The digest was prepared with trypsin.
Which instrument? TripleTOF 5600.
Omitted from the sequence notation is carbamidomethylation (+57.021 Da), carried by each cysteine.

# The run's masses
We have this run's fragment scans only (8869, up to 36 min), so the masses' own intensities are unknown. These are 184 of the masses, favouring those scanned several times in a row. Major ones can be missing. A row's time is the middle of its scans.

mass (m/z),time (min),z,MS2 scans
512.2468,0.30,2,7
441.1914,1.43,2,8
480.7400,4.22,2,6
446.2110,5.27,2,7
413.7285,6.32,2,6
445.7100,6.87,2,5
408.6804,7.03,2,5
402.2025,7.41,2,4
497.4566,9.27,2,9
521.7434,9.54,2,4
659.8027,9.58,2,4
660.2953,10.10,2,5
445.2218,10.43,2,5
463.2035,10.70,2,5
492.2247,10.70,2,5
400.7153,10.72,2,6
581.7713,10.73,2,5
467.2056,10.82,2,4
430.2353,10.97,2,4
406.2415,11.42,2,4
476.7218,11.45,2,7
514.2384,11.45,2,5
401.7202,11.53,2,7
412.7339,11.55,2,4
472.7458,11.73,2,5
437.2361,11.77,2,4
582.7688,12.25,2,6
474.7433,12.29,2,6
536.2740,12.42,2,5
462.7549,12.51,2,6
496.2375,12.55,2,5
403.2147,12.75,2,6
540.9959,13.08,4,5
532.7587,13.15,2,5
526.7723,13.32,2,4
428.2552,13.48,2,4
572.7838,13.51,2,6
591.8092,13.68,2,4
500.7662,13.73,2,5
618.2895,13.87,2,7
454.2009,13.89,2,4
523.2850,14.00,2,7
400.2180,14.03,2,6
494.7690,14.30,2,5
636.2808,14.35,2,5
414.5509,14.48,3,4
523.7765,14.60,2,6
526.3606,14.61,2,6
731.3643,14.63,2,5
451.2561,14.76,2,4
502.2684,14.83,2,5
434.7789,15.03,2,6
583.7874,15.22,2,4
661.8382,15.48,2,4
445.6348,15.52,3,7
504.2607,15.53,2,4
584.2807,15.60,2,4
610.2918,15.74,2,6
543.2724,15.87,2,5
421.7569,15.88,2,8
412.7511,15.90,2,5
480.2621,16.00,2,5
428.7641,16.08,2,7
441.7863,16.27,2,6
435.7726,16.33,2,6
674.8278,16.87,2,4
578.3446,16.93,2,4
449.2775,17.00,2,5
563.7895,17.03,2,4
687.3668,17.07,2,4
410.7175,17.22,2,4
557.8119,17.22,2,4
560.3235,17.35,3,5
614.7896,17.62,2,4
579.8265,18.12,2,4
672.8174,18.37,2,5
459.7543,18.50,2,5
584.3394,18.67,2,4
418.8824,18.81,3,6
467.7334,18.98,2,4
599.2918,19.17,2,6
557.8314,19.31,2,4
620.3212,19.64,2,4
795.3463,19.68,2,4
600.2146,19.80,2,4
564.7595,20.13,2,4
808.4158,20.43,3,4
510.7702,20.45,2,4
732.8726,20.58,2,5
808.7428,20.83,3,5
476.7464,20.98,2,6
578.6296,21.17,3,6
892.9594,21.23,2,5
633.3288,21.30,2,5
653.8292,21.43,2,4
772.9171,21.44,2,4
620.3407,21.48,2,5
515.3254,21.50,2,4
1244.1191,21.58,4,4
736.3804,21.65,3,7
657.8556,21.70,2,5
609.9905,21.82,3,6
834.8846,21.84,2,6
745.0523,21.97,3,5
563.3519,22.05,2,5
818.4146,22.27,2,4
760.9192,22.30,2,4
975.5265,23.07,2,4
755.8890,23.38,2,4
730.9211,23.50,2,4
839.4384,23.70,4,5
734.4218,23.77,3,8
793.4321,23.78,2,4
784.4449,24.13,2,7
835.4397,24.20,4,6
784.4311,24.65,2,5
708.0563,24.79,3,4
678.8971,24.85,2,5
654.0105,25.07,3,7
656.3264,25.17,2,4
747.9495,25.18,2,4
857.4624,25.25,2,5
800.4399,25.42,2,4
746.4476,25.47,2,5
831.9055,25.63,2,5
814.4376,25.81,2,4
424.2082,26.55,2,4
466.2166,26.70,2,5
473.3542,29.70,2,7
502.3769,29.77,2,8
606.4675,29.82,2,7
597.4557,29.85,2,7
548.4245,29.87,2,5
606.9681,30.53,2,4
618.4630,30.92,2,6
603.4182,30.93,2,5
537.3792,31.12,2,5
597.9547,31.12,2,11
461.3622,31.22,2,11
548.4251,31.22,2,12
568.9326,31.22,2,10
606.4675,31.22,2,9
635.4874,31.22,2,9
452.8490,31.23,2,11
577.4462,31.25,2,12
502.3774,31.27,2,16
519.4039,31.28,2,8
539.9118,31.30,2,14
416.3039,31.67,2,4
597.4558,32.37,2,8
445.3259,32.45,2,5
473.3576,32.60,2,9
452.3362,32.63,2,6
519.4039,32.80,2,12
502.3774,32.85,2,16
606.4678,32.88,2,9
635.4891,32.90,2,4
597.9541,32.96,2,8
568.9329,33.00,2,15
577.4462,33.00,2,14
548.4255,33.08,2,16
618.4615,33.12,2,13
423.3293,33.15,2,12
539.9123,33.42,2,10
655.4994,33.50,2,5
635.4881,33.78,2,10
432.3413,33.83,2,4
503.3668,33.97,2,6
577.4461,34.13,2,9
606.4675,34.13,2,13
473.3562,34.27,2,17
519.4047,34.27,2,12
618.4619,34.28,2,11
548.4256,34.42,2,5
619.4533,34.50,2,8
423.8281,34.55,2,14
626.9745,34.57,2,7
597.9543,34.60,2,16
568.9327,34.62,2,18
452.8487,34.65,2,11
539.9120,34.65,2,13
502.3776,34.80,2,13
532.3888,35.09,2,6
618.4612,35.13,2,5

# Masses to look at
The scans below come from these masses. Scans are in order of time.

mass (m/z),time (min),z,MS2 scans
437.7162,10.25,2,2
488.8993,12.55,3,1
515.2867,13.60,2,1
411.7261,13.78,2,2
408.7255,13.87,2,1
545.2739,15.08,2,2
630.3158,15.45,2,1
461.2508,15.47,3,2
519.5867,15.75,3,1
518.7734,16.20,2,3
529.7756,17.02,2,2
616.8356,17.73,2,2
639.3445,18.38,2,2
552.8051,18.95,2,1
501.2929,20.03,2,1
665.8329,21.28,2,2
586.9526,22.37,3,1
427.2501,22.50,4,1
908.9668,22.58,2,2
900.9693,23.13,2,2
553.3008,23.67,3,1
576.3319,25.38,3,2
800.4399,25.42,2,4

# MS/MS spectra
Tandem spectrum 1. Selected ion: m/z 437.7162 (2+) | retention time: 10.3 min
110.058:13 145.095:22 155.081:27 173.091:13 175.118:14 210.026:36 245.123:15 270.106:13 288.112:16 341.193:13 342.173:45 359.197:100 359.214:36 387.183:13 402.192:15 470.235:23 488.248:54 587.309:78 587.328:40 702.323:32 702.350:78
Peak assignments: 175.118 y1 | 359.197 y3 | 488.248 y4 | 587.309 y5 | 702.350 y6 | 402.192 y7 2+ | 173.091 b2 | 288.112 b3 | 387.183 b4 | 245.123 y2-NH3 | 341.193 y3-H2O | 342.173 y3-NH3 | 470.235 y4-H2O | 155.081 b2-H2O | 270.106 b3-H2O | 145.095 a2
Sequences that fit:
- ATDVEPSR: 99%

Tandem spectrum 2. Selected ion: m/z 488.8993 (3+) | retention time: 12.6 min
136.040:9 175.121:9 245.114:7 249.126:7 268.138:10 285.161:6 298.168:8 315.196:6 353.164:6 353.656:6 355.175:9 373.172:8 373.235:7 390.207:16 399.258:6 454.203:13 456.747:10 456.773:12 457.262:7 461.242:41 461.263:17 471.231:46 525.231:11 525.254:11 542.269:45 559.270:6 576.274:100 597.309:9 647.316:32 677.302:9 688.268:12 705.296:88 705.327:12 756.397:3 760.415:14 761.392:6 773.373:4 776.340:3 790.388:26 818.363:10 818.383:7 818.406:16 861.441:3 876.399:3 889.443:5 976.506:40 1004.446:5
Peak assignments: 175.121 y1 | 390.207 y3 | 461.242 y4 | 576.274 y5 | 647.316 y6 | 285.161 b2 | 471.231 b4 | 542.269 b5 | 705.296 b6 | 818.383 b7 | 1004.446 b9 | 268.138 b2-NH3 | 454.203 b4-NH3 | 688.268 b6-NH3 | 677.302 a6 | 790.388 a7
Sequences that fit:
- QRADAM(diox)LADAQSR: 90%

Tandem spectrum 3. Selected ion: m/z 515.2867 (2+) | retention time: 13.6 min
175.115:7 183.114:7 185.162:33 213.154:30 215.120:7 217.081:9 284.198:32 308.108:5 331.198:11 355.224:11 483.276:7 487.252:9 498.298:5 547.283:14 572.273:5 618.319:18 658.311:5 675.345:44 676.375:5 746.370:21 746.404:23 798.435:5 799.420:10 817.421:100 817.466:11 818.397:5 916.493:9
Peak assignments: 547.283 y5 | 618.319 y6 | 675.345 y7 | 746.370 y8 | 817.421 y9 | 916.493 y10 | 284.198 b3 | 798.435 b9 | 658.311 y7-NH3 | 799.420 y9-H2O | 185.162 a2 | 217.081 int. SE
Sequences that fit:
- LVAAGASEVGR: 99%

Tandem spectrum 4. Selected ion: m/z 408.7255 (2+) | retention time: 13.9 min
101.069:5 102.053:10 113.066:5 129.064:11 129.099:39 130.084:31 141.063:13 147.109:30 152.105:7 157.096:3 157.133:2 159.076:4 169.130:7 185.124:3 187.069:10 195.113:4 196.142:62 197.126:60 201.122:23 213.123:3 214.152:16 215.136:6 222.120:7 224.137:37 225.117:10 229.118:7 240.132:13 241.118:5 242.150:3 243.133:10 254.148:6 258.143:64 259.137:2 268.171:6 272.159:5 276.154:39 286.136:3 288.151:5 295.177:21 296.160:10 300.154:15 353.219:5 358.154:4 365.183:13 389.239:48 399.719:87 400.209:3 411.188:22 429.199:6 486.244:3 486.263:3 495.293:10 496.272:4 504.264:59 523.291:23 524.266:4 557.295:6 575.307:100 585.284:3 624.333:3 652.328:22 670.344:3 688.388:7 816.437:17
Peak assignments: 276.154 y2 | 389.239 y3 | 504.264 y4 | 575.307 y5 | 288.151 y5 2+ | 688.388 y6 | 242.150 b2 | 670.344 b6 | 130.084 y1-NH3 | 258.143 y2-H2O | 486.263 y4-H2O | 557.295 y5-H2O | 224.137 b2-H2O | 295.177 b3-H2O | 296.160 b3-NH3 | 411.188 b4-NH3 | 523.291 b5-H2O | 524.266 b5-NH3 | 652.328 b6-H2O | 214.152 a2 | 399.719 precursor-H2O 2+ | 400.209 precursor-NH3 2+ | 201.122 int. DI-CO | 229.118 int. DI | 243.133 int. IE | 300.154 int. LAD | 429.199 int. ADIE
Sequences that fit:
- QLADIEK: 99%

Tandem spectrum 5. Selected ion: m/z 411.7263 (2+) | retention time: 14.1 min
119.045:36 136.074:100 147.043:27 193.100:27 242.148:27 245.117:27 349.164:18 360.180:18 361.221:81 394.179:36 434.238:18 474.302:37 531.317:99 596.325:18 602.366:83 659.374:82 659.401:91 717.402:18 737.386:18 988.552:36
Peak assignments: 361.221 y3 | 474.302 y4 | 531.317 y5 | 602.366 y6 | 659.374 y7 | 193.100 a2 | 242.148 int. AGI | 136.074 imm. Y
Sequences that fit:
- YGAGIVSR: 99%

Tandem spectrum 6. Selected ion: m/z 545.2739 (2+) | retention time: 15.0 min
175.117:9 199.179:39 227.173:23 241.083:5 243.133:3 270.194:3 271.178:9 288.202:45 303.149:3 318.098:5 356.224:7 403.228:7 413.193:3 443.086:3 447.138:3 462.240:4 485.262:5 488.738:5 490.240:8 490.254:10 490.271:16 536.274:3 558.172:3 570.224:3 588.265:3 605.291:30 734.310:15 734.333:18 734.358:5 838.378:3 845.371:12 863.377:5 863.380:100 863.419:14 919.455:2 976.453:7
Peak assignments: 175.117 y1 | 288.202 y2 | 403.228 y3 | 490.254 y4 | 605.291 y5 | 303.149 y5 2+ | 734.333 y6 | 863.377 y7 | 976.453 y8 | 488.738 y8 2+ | 227.173 b2 | 356.224 b3 | 485.262 b4 | 270.194 y2-H2O | 271.178 y2-NH3 | 588.265 y5-NH3 | 845.371 y7-H2O | 199.179 a2 | 536.274 precursor-H2O 2+ | 243.133 int. IE | 447.138 int. EN(deam)SD
Sequences that fit:
- LIEEN(deam)SDLR: 99%

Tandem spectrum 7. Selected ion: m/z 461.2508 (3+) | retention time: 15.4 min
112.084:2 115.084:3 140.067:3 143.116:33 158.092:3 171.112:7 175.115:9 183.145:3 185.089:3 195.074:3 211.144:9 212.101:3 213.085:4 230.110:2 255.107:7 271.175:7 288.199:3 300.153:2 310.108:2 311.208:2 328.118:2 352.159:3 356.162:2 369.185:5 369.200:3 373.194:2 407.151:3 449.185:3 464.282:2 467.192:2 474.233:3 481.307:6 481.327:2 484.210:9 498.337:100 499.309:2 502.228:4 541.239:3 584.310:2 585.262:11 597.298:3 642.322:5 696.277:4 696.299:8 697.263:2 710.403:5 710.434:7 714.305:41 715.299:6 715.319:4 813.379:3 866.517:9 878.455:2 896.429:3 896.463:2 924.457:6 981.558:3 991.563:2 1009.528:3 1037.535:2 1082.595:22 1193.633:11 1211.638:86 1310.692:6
Peak assignments: 175.115 y1 | 288.199 y2 | 498.337 y4 | 710.403 y6 | 866.517 y7 | 981.558 y8 | 1082.595 y9 | 1211.638 y10 | 1310.692 y11 | 171.112 b2 | 300.153 b3 | 158.092 y1-NH3 | 271.175 y2-NH3 | 481.307 y4-NH3 | 1193.633 y10-H2O | 143.116 a2 | 185.089 int. PD-CO | 211.144 int. PL | 213.085 int. PD | 369.185 int. DRP | 484.210 int. DRPD
Sequences that fit:
- AVETDRPDPLIR: 99%

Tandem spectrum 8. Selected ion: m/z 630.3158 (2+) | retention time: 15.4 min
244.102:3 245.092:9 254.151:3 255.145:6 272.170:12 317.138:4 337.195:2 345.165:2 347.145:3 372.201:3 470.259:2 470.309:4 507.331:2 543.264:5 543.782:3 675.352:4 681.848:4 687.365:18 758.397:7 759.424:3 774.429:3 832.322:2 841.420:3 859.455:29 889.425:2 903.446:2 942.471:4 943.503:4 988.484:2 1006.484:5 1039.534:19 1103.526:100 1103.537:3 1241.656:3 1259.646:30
Peak assignments: 272.170 y2 | 470.309 y4 | 687.365 y6 | 758.397 y7 | 859.455 y8 | 1006.484 y9 | 1103.537 y10 | 254.151 b3 | 255.145 y2-NH3 | 841.420 y8-H2O | 988.484 y9-H2O | 1039.534 y10-CH4SO | 543.264 y10-H2O 2+
Sequences that fit:
- GVPM(ox)TAGCVVPR: 99%

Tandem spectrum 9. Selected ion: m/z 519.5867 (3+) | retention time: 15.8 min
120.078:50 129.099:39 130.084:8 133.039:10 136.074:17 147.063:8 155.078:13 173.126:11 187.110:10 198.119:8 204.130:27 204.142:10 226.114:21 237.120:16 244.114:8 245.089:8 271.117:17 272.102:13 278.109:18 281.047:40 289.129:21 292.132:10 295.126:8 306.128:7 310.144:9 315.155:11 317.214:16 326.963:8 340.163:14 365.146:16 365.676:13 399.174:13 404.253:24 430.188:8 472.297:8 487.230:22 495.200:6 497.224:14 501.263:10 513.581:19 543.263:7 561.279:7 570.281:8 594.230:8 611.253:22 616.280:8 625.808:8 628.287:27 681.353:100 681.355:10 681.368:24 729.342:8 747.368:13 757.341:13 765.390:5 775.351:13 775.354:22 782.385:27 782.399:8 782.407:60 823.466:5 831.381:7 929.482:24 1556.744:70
Peak assignments: 204.130 y2 | 317.214 y3 | 404.253 y4 | 681.355 y6 | 782.407 y7 | 929.482 y8 | 289.129 b2 | 628.287 b6 | 775.354 b7 | 130.084 y1-NH3 | 187.110 y2-NH3 | 501.263 y5-NH3 | 765.390 y7-NH3 | 625.808 y12-H2O 2+ | 272.102 b2-NH3 | 497.224 b5-NH3 | 611.253 b6-NH3 | 306.128 b6-NH3 2+ | 757.341 b7-H2O | 430.188 b8-NH3 2+ | 513.581 precursor-H2O 3+ | 1556.744 precursor | 340.163 int. PGAN | 365.146 int. YNS | 487.230 int. PGANF | 136.074 imm. Y
Sequences that fit:
- CKPGANFTYNSIGK: 99%

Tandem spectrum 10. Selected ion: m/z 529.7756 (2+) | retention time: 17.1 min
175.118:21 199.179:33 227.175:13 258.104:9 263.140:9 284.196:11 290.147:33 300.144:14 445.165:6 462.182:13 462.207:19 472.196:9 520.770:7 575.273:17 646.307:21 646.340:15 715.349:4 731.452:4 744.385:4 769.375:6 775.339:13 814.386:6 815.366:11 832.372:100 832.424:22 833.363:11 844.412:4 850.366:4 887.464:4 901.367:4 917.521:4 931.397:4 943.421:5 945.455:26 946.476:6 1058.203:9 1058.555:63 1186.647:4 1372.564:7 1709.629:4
Peak assignments: 175.118 y1 | 290.147 y2 | 575.273 y5 | 646.307 y6 | 775.339 y7 | 832.372 y8 | 945.455 y9 | 227.175 b2 | 284.196 b3 | 445.165 y4-NH3 | 199.179 a2 | 520.770 precursor-H2O 2+
Sequences that fit:
- ILGEALGDDR: 99%

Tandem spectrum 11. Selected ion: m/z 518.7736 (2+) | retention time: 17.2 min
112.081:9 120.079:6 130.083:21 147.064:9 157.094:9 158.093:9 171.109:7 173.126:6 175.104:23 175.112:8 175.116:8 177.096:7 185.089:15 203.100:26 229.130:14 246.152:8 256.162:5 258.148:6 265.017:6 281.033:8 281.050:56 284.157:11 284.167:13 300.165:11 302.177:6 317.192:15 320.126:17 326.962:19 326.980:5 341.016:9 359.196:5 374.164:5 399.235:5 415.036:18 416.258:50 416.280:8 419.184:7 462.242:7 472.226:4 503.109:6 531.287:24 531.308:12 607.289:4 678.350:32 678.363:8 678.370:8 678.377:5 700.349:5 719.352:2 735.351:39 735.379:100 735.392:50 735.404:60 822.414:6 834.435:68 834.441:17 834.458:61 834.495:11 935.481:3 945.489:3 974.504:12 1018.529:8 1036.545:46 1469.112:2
Peak assignments: 175.116 y1 | 246.152 y2 | 317.192 y3 | 416.258 y4 | 531.287 y5 | 678.363 y6 | 735.379 y7 | 834.441 y8 | 935.481 y9 | 203.100 b2 | 302.177 b3 | 359.196 b4 | 158.093 y1-NH3 | 229.130 y2-NH3 | 300.165 y3-NH3 | 399.235 y4-NH3 | 185.089 b2-H2O | 284.157 b3-H2O | 175.104 a2 | 120.079 imm. F
Sequences that fit:
- TTVGFDVAAR: 99%

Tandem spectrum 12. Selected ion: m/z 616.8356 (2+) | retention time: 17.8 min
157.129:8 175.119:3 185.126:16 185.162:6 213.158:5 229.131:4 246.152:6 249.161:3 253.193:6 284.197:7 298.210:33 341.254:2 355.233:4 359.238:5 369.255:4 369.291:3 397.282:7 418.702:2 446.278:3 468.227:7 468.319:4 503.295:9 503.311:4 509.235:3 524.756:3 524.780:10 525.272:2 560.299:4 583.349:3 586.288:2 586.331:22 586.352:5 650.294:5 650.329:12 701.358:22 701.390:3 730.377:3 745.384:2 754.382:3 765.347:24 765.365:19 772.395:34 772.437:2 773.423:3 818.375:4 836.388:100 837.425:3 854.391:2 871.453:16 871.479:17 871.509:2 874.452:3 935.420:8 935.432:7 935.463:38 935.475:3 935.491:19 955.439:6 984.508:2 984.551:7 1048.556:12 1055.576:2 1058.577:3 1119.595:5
Peak assignments: 175.119 y1 | 246.152 y2 | 359.238 y3 | 446.278 y4 | 503.295 y5 | 650.329 y6 | 765.347 y7 | 836.388 y8 | 418.702 y8 2+ | 935.463 y9 | 468.227 y9 2+ | 1048.556 y10 | 524.780 y10 2+ | 1119.595 y11 | 560.299 y11 2+ | 185.126 b2 | 298.210 b3 | 397.282 b4 | 468.319 b5 | 583.349 b6 | 730.377 b7 | 229.131 y2-NH3 | 586.331 y6-CH4SO | 701.358 y7-CH4SO | 772.395 y8-CH4SO | 818.375 y8-H2O | 984.551 y10-CH4SO | 284.197 int. AIV | 355.233 int. AIVA
Sequences that fit:
- LAIVADM(ox)GSLAR: 99%

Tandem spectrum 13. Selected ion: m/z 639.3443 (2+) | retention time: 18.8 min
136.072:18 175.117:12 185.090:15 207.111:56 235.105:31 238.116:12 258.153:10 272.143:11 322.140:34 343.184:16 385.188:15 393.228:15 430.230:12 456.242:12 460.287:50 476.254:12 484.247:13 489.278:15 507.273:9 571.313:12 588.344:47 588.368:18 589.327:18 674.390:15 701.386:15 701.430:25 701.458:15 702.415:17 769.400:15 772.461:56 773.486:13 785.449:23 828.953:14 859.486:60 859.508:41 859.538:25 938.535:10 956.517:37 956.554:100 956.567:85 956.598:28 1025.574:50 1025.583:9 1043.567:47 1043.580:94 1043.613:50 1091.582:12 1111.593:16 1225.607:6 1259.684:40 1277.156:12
Peak assignments: 175.117 y1 | 460.287 y4 | 588.344 y5 | 701.430 y6 | 772.461 y7 | 859.508 y8 | 956.554 y9 | 1043.580 y10 | 235.105 b2 | 322.140 b3 | 571.313 y5-NH3 | 938.535 y9-H2O | 1025.574 y10-H2O | 207.111 a2 | 185.090 int. SP
Sequences that fit:
- AYSPSALQTLAR: 99%

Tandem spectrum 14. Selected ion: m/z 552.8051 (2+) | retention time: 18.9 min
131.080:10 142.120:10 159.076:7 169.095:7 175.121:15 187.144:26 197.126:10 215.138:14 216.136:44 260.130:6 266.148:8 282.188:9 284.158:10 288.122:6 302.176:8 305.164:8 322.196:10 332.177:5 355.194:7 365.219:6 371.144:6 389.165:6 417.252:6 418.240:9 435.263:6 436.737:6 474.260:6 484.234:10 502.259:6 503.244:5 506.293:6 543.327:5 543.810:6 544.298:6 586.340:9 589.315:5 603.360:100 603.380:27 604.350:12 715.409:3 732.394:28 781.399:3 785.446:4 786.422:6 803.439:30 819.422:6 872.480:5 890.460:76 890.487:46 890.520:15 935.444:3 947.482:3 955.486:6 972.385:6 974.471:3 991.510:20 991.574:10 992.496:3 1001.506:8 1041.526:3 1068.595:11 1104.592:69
Peak assignments: 175.121 y1 | 435.263 y3 | 603.360 y5 | 732.394 y6 | 803.439 y7 | 890.460 y8 | 991.510 y9 | 215.138 b2 | 302.176 b3 | 502.259 b5 | 305.164 y2-NH3 | 418.240 y3-NH3 | 586.340 y5-NH3 | 785.446 y7-H2O | 786.422 y7-NH3 | 436.737 y8-H2O 2+ | 197.126 b2-H2O | 284.158 b3-H2O | 355.194 b4-H2O | 484.234 b5-H2O | 187.144 a2 | 543.810 precursor-H2O 2+ | 544.298 precursor-NH3 2+ | 131.080 int. SA-CO | 159.076 int. SA | 169.095 int. PA | 389.165 int. TSAE
Sequences that fit:
- LTSAEPALFR: 99%

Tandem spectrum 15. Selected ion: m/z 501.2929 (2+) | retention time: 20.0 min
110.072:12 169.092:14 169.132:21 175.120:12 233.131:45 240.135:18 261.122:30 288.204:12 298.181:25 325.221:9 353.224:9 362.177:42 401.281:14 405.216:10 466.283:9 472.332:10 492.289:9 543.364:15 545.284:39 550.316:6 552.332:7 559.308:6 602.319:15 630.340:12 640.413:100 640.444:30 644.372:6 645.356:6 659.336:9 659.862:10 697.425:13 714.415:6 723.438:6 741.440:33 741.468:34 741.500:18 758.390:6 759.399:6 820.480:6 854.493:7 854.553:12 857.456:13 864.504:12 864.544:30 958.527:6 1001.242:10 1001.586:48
Peak assignments: 175.120 y1 | 288.204 y2 | 401.281 y3 | 472.332 y4 | 543.364 y5 | 640.413 y6 | 741.468 y7 | 854.553 y8 | 261.122 b2 | 362.177 b3 | 233.131 a2 | 492.289 precursor-H2O 2+ | 1001.586 precursor | 240.135 int. PAA
Sequences that fit:
- M(ox)ITPAALLR: 99%

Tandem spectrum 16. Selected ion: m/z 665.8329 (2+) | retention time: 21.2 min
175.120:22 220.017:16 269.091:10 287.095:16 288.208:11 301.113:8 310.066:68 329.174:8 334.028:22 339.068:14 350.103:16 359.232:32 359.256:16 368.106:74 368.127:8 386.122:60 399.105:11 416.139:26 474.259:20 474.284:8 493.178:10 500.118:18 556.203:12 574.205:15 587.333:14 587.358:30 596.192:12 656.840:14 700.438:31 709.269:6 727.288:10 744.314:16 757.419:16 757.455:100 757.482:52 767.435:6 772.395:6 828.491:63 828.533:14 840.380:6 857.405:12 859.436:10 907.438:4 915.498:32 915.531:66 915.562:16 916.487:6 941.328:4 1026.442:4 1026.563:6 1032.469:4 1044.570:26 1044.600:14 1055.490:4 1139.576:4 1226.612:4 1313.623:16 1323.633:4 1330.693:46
Peak assignments: 175.120 y1 | 288.208 y2 | 474.259 y4 | 587.358 y5 | 700.438 y6 | 757.455 y7 | 828.491 y8 | 915.531 y9 | 1044.570 y10 | 287.095 b3 | 416.139 b4 | 574.205 b6 | 744.314 b8 | 857.405 b9 | 1026.563 y10-H2O | 269.091 b3-H2O | 556.203 b6-H2O | 727.288 b8-NH3 | 840.380 b9-NH3 | 1026.442 b11-NH3 | 656.840 precursor-H2O 2+ | 301.113 int. GNE
Sequences that fit:
- DGNESAGLIDALR: 99%

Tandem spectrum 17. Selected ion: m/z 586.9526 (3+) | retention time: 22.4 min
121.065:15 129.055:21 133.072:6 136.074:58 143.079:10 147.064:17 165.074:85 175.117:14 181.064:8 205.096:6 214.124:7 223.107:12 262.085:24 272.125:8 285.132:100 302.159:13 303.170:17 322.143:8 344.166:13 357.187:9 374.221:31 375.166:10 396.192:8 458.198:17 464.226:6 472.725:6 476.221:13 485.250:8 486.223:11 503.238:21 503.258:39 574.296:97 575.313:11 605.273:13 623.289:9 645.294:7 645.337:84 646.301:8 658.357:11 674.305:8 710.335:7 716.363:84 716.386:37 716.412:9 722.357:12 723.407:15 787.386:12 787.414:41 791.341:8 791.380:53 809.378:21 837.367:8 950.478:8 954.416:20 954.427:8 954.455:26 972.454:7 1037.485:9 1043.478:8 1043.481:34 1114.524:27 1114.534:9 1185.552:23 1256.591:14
Peak assignments: 175.117 y1 | 374.221 y3 | 503.258 y4 | 574.296 y5 | 645.337 y6 | 716.363 y7 | 787.414 y8 | 950.478 y9 | 1037.485 y10 | 262.085 b2 | 375.166 b3 | 476.221 b4 | 623.289 b5 | 722.357 b6 | 809.378 b7 | 972.454 b8 | 1043.481 b9 | 1114.524 b10 | 1185.552 b11 | 1256.591 b12 | 357.187 y3-NH3 | 485.250 y4-H2O | 486.223 y4-NH3 | 458.198 b4-H2O | 605.273 b5-H2O | 658.357 b6-CH4SO | 791.380 b7-H2O | 954.427 b8-H2O | 272.125 int. AAE | 136.074 imm. Y
Sequences that fit:
- NM(ox)LTFVSYAAAAEAQR: 99%

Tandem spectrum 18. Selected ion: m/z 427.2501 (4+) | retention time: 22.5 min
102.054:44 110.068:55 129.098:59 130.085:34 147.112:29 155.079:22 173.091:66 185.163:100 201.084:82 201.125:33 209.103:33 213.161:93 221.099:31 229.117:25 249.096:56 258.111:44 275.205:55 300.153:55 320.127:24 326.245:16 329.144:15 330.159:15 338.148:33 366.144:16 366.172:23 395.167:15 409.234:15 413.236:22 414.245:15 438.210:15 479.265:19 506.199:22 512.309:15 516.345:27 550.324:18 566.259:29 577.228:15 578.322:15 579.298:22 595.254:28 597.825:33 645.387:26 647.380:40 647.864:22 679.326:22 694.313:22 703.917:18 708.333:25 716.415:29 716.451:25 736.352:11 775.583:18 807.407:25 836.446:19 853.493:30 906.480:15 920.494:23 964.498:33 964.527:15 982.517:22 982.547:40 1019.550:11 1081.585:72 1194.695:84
Peak assignments: 147.112 y1 | 275.205 y2 | 516.345 y5 | 645.387 y6 | 716.415 y7 | 982.517 y9 | 1081.585 y10 | 1194.695 y11 | 647.380 y12 2+ | 703.917 y13 2+ | 201.084 b2 | 300.153 b3 | 413.236 b4 | 512.309 b5 | 853.493 b8 | 130.085 y1-NH3 | 836.446 y8-NH3 | 964.527 y9-H2O | 173.091 a2 | 329.144 int. AEGA | 366.172 int. VEH | 102.054 imm. E | 110.068 imm. H
Sequences that fit:
- AEVLVLVEHAEGALKK: 99%

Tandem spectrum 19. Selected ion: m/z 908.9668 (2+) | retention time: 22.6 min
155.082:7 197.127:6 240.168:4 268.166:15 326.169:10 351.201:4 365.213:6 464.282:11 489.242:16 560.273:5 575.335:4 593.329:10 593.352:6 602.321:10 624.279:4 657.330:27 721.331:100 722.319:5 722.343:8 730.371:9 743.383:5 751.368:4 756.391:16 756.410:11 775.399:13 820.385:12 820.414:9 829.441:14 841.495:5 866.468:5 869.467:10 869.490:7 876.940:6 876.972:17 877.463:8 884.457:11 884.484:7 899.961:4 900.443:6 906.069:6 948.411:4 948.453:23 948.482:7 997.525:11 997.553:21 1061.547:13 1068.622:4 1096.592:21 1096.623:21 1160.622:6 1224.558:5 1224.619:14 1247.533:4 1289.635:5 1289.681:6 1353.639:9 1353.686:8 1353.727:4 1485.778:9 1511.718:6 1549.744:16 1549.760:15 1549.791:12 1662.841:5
Peak assignments: 624.279 y6 | 721.331 y7 | 820.385 y8 | 948.453 y9 | 1061.547 y10 | 1224.619 y11 | 1353.639 y12 | 1549.760 y14 | 775.399 y14 2+ | 1662.841 y15 | 155.082 b2 | 268.166 b3 | 365.213 b4 | 464.282 b5 | 593.329 b6 | 756.391 b7 | 869.467 b8 | 997.525 b9 | 1096.592 b10 | 560.273 y6-CH4SO | 657.330 y7-CH4SO | 884.457 y9-CH4SO | 743.383 y14-CH4SO 2+ | 240.168 a3 | 899.961 precursor-H2O 2+ | 900.443 precursor-NH3 2+ | 197.127 int. PV | 326.169 int. PVE | 730.371 int. PVEYLQ
Sequences that fit:
- PGLPVEYLQVPSASM(ox)GR: 99%

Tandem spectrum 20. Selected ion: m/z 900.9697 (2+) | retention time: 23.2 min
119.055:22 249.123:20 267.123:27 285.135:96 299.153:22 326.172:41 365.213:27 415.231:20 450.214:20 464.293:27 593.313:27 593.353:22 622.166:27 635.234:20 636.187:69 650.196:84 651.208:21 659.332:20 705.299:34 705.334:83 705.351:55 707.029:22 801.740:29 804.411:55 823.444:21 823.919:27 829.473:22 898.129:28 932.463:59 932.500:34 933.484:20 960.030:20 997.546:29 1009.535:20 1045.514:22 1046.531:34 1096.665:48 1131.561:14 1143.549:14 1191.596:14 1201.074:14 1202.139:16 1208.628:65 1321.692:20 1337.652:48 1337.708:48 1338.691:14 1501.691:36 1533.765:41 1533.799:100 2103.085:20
Relative to scan 19, the neutral mass is about 15.99 Da lighter. The peaks in common include scan 19's b4, b5 and b9. Moved by the same mass: scan 19's y7 to 705.334, y9 to 932.463, y11 to 1208.628, y12 to 1337.652, y14 to 1533.765.
Peak assignments: 450.214 y4 | 705.334 y7 | 804.411 y8 | 932.463 y9 | 1208.628 y11 | 1337.652 y12 | 1533.765 y14 | 823.919 y15 2+ | 365.213 b4 | 464.293 b5 | 997.546 b9 | 1191.596 y11-NH3 | 326.172 int. PVE
Sequences that fit:
- PGLPVEYLQVPSASMGR: 99%

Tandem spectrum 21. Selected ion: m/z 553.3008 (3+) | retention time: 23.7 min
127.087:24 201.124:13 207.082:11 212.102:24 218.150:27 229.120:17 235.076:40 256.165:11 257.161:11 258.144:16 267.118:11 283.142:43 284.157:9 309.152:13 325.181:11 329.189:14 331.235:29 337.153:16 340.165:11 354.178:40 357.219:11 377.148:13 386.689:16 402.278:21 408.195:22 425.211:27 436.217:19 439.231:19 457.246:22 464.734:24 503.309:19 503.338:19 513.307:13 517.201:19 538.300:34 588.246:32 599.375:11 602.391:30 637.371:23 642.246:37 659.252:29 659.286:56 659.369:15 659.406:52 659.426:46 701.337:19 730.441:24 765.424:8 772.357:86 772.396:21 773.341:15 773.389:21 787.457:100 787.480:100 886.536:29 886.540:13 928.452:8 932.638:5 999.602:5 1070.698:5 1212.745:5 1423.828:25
Peak assignments: 218.150 y2 | 331.235 y3 | 402.278 y4 | 503.309 y5 | 602.391 y6 | 659.406 y7 | 730.441 y8 | 787.457 y9 | 886.536 y10 | 999.602 y11 | 1212.745 y14 | 1423.828 y16 | 235.076 b2 | 517.201 b5 | 588.246 b6 | 659.286 b7 | 772.357 b8 | 928.452 b10 | 201.124 y2-NH3 | 357.219 y8-NH3 2+ | 642.246 b7-NH3 | 207.082 a2 | 212.102 int. PN | 256.165 int. AAL | 258.144 int. GVT | 283.142 int. PNA | 354.178 int. PNAA | 425.211 int. PNAAA | 538.300 int. PNAAAL
Sequences that fit:
- AM(diox)PNAAALVGAGVTALAK: 90%

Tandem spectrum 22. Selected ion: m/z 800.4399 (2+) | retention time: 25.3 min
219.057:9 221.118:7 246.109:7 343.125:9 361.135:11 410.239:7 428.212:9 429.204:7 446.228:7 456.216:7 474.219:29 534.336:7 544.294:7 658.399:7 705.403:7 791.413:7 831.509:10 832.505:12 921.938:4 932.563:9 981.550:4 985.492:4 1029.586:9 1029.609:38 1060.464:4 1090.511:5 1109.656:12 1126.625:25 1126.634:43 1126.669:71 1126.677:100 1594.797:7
Peak assignments: 534.336 y4 | 831.509 y7 | 932.563 y8 | 1029.609 y9 | 1126.669 y10 | 246.109 b3 | 361.135 b4 | 474.219 b5 | 343.125 b4-H2O | 456.216 b5-H2O | 446.228 a5
Sequences that fit:
- SGTDLPPTPISVIFR: 99%

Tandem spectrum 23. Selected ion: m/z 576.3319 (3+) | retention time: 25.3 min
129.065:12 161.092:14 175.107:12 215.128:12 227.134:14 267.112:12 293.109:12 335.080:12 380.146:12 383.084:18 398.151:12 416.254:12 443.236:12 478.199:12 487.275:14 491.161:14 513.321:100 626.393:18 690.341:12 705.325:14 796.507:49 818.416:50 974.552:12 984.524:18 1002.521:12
Peak assignments: 416.254 y3 | 513.321 y4 | 626.393 y5 | 796.507 y7 | 129.065 b2 | 705.325 b7 | 818.416 b8 | 1002.521 b10 | 984.524 b10-H2O
Sequences that fit:
- AGVEYGQLLAVLPLQR: 99%

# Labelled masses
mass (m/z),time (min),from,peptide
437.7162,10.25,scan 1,ATDVEPSR
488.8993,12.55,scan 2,QRADAM(diox)LADAQSR
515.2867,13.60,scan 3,LVAAGASEVGR
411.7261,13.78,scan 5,YGAGIVSR
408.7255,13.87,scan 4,QLADIEK
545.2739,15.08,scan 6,LIEEN(deam)SDLR
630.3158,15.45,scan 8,GVPM(ox)TAGCVVPR
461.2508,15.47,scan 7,AVETDRPDPLIR
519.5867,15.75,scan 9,CKPGANFTYNSIGK
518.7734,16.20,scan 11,TTVGFDVAAR
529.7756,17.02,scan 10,ILGEALGDDR
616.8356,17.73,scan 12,LAIVADM(ox)GSLAR
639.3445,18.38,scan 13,AYSPSALQTLAR
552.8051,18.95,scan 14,LTSAEPALFR
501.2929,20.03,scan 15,M(ox)ITPAALLR
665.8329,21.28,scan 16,DGNESAGLIDALR
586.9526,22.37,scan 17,NM(ox)LTFVSYAAAAEAQR
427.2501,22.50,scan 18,AEVLVLVEHAEGALKK
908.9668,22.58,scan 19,PGLPVEYLQVPSASM(ox)GR
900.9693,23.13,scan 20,PGLPVEYLQVPSASMGR
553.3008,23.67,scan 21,AM(diox)PNAAALVGAGVTALAK
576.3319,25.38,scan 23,AGVEYGQLLAVLPLQR
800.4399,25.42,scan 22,SGTDLPPTPISVIFR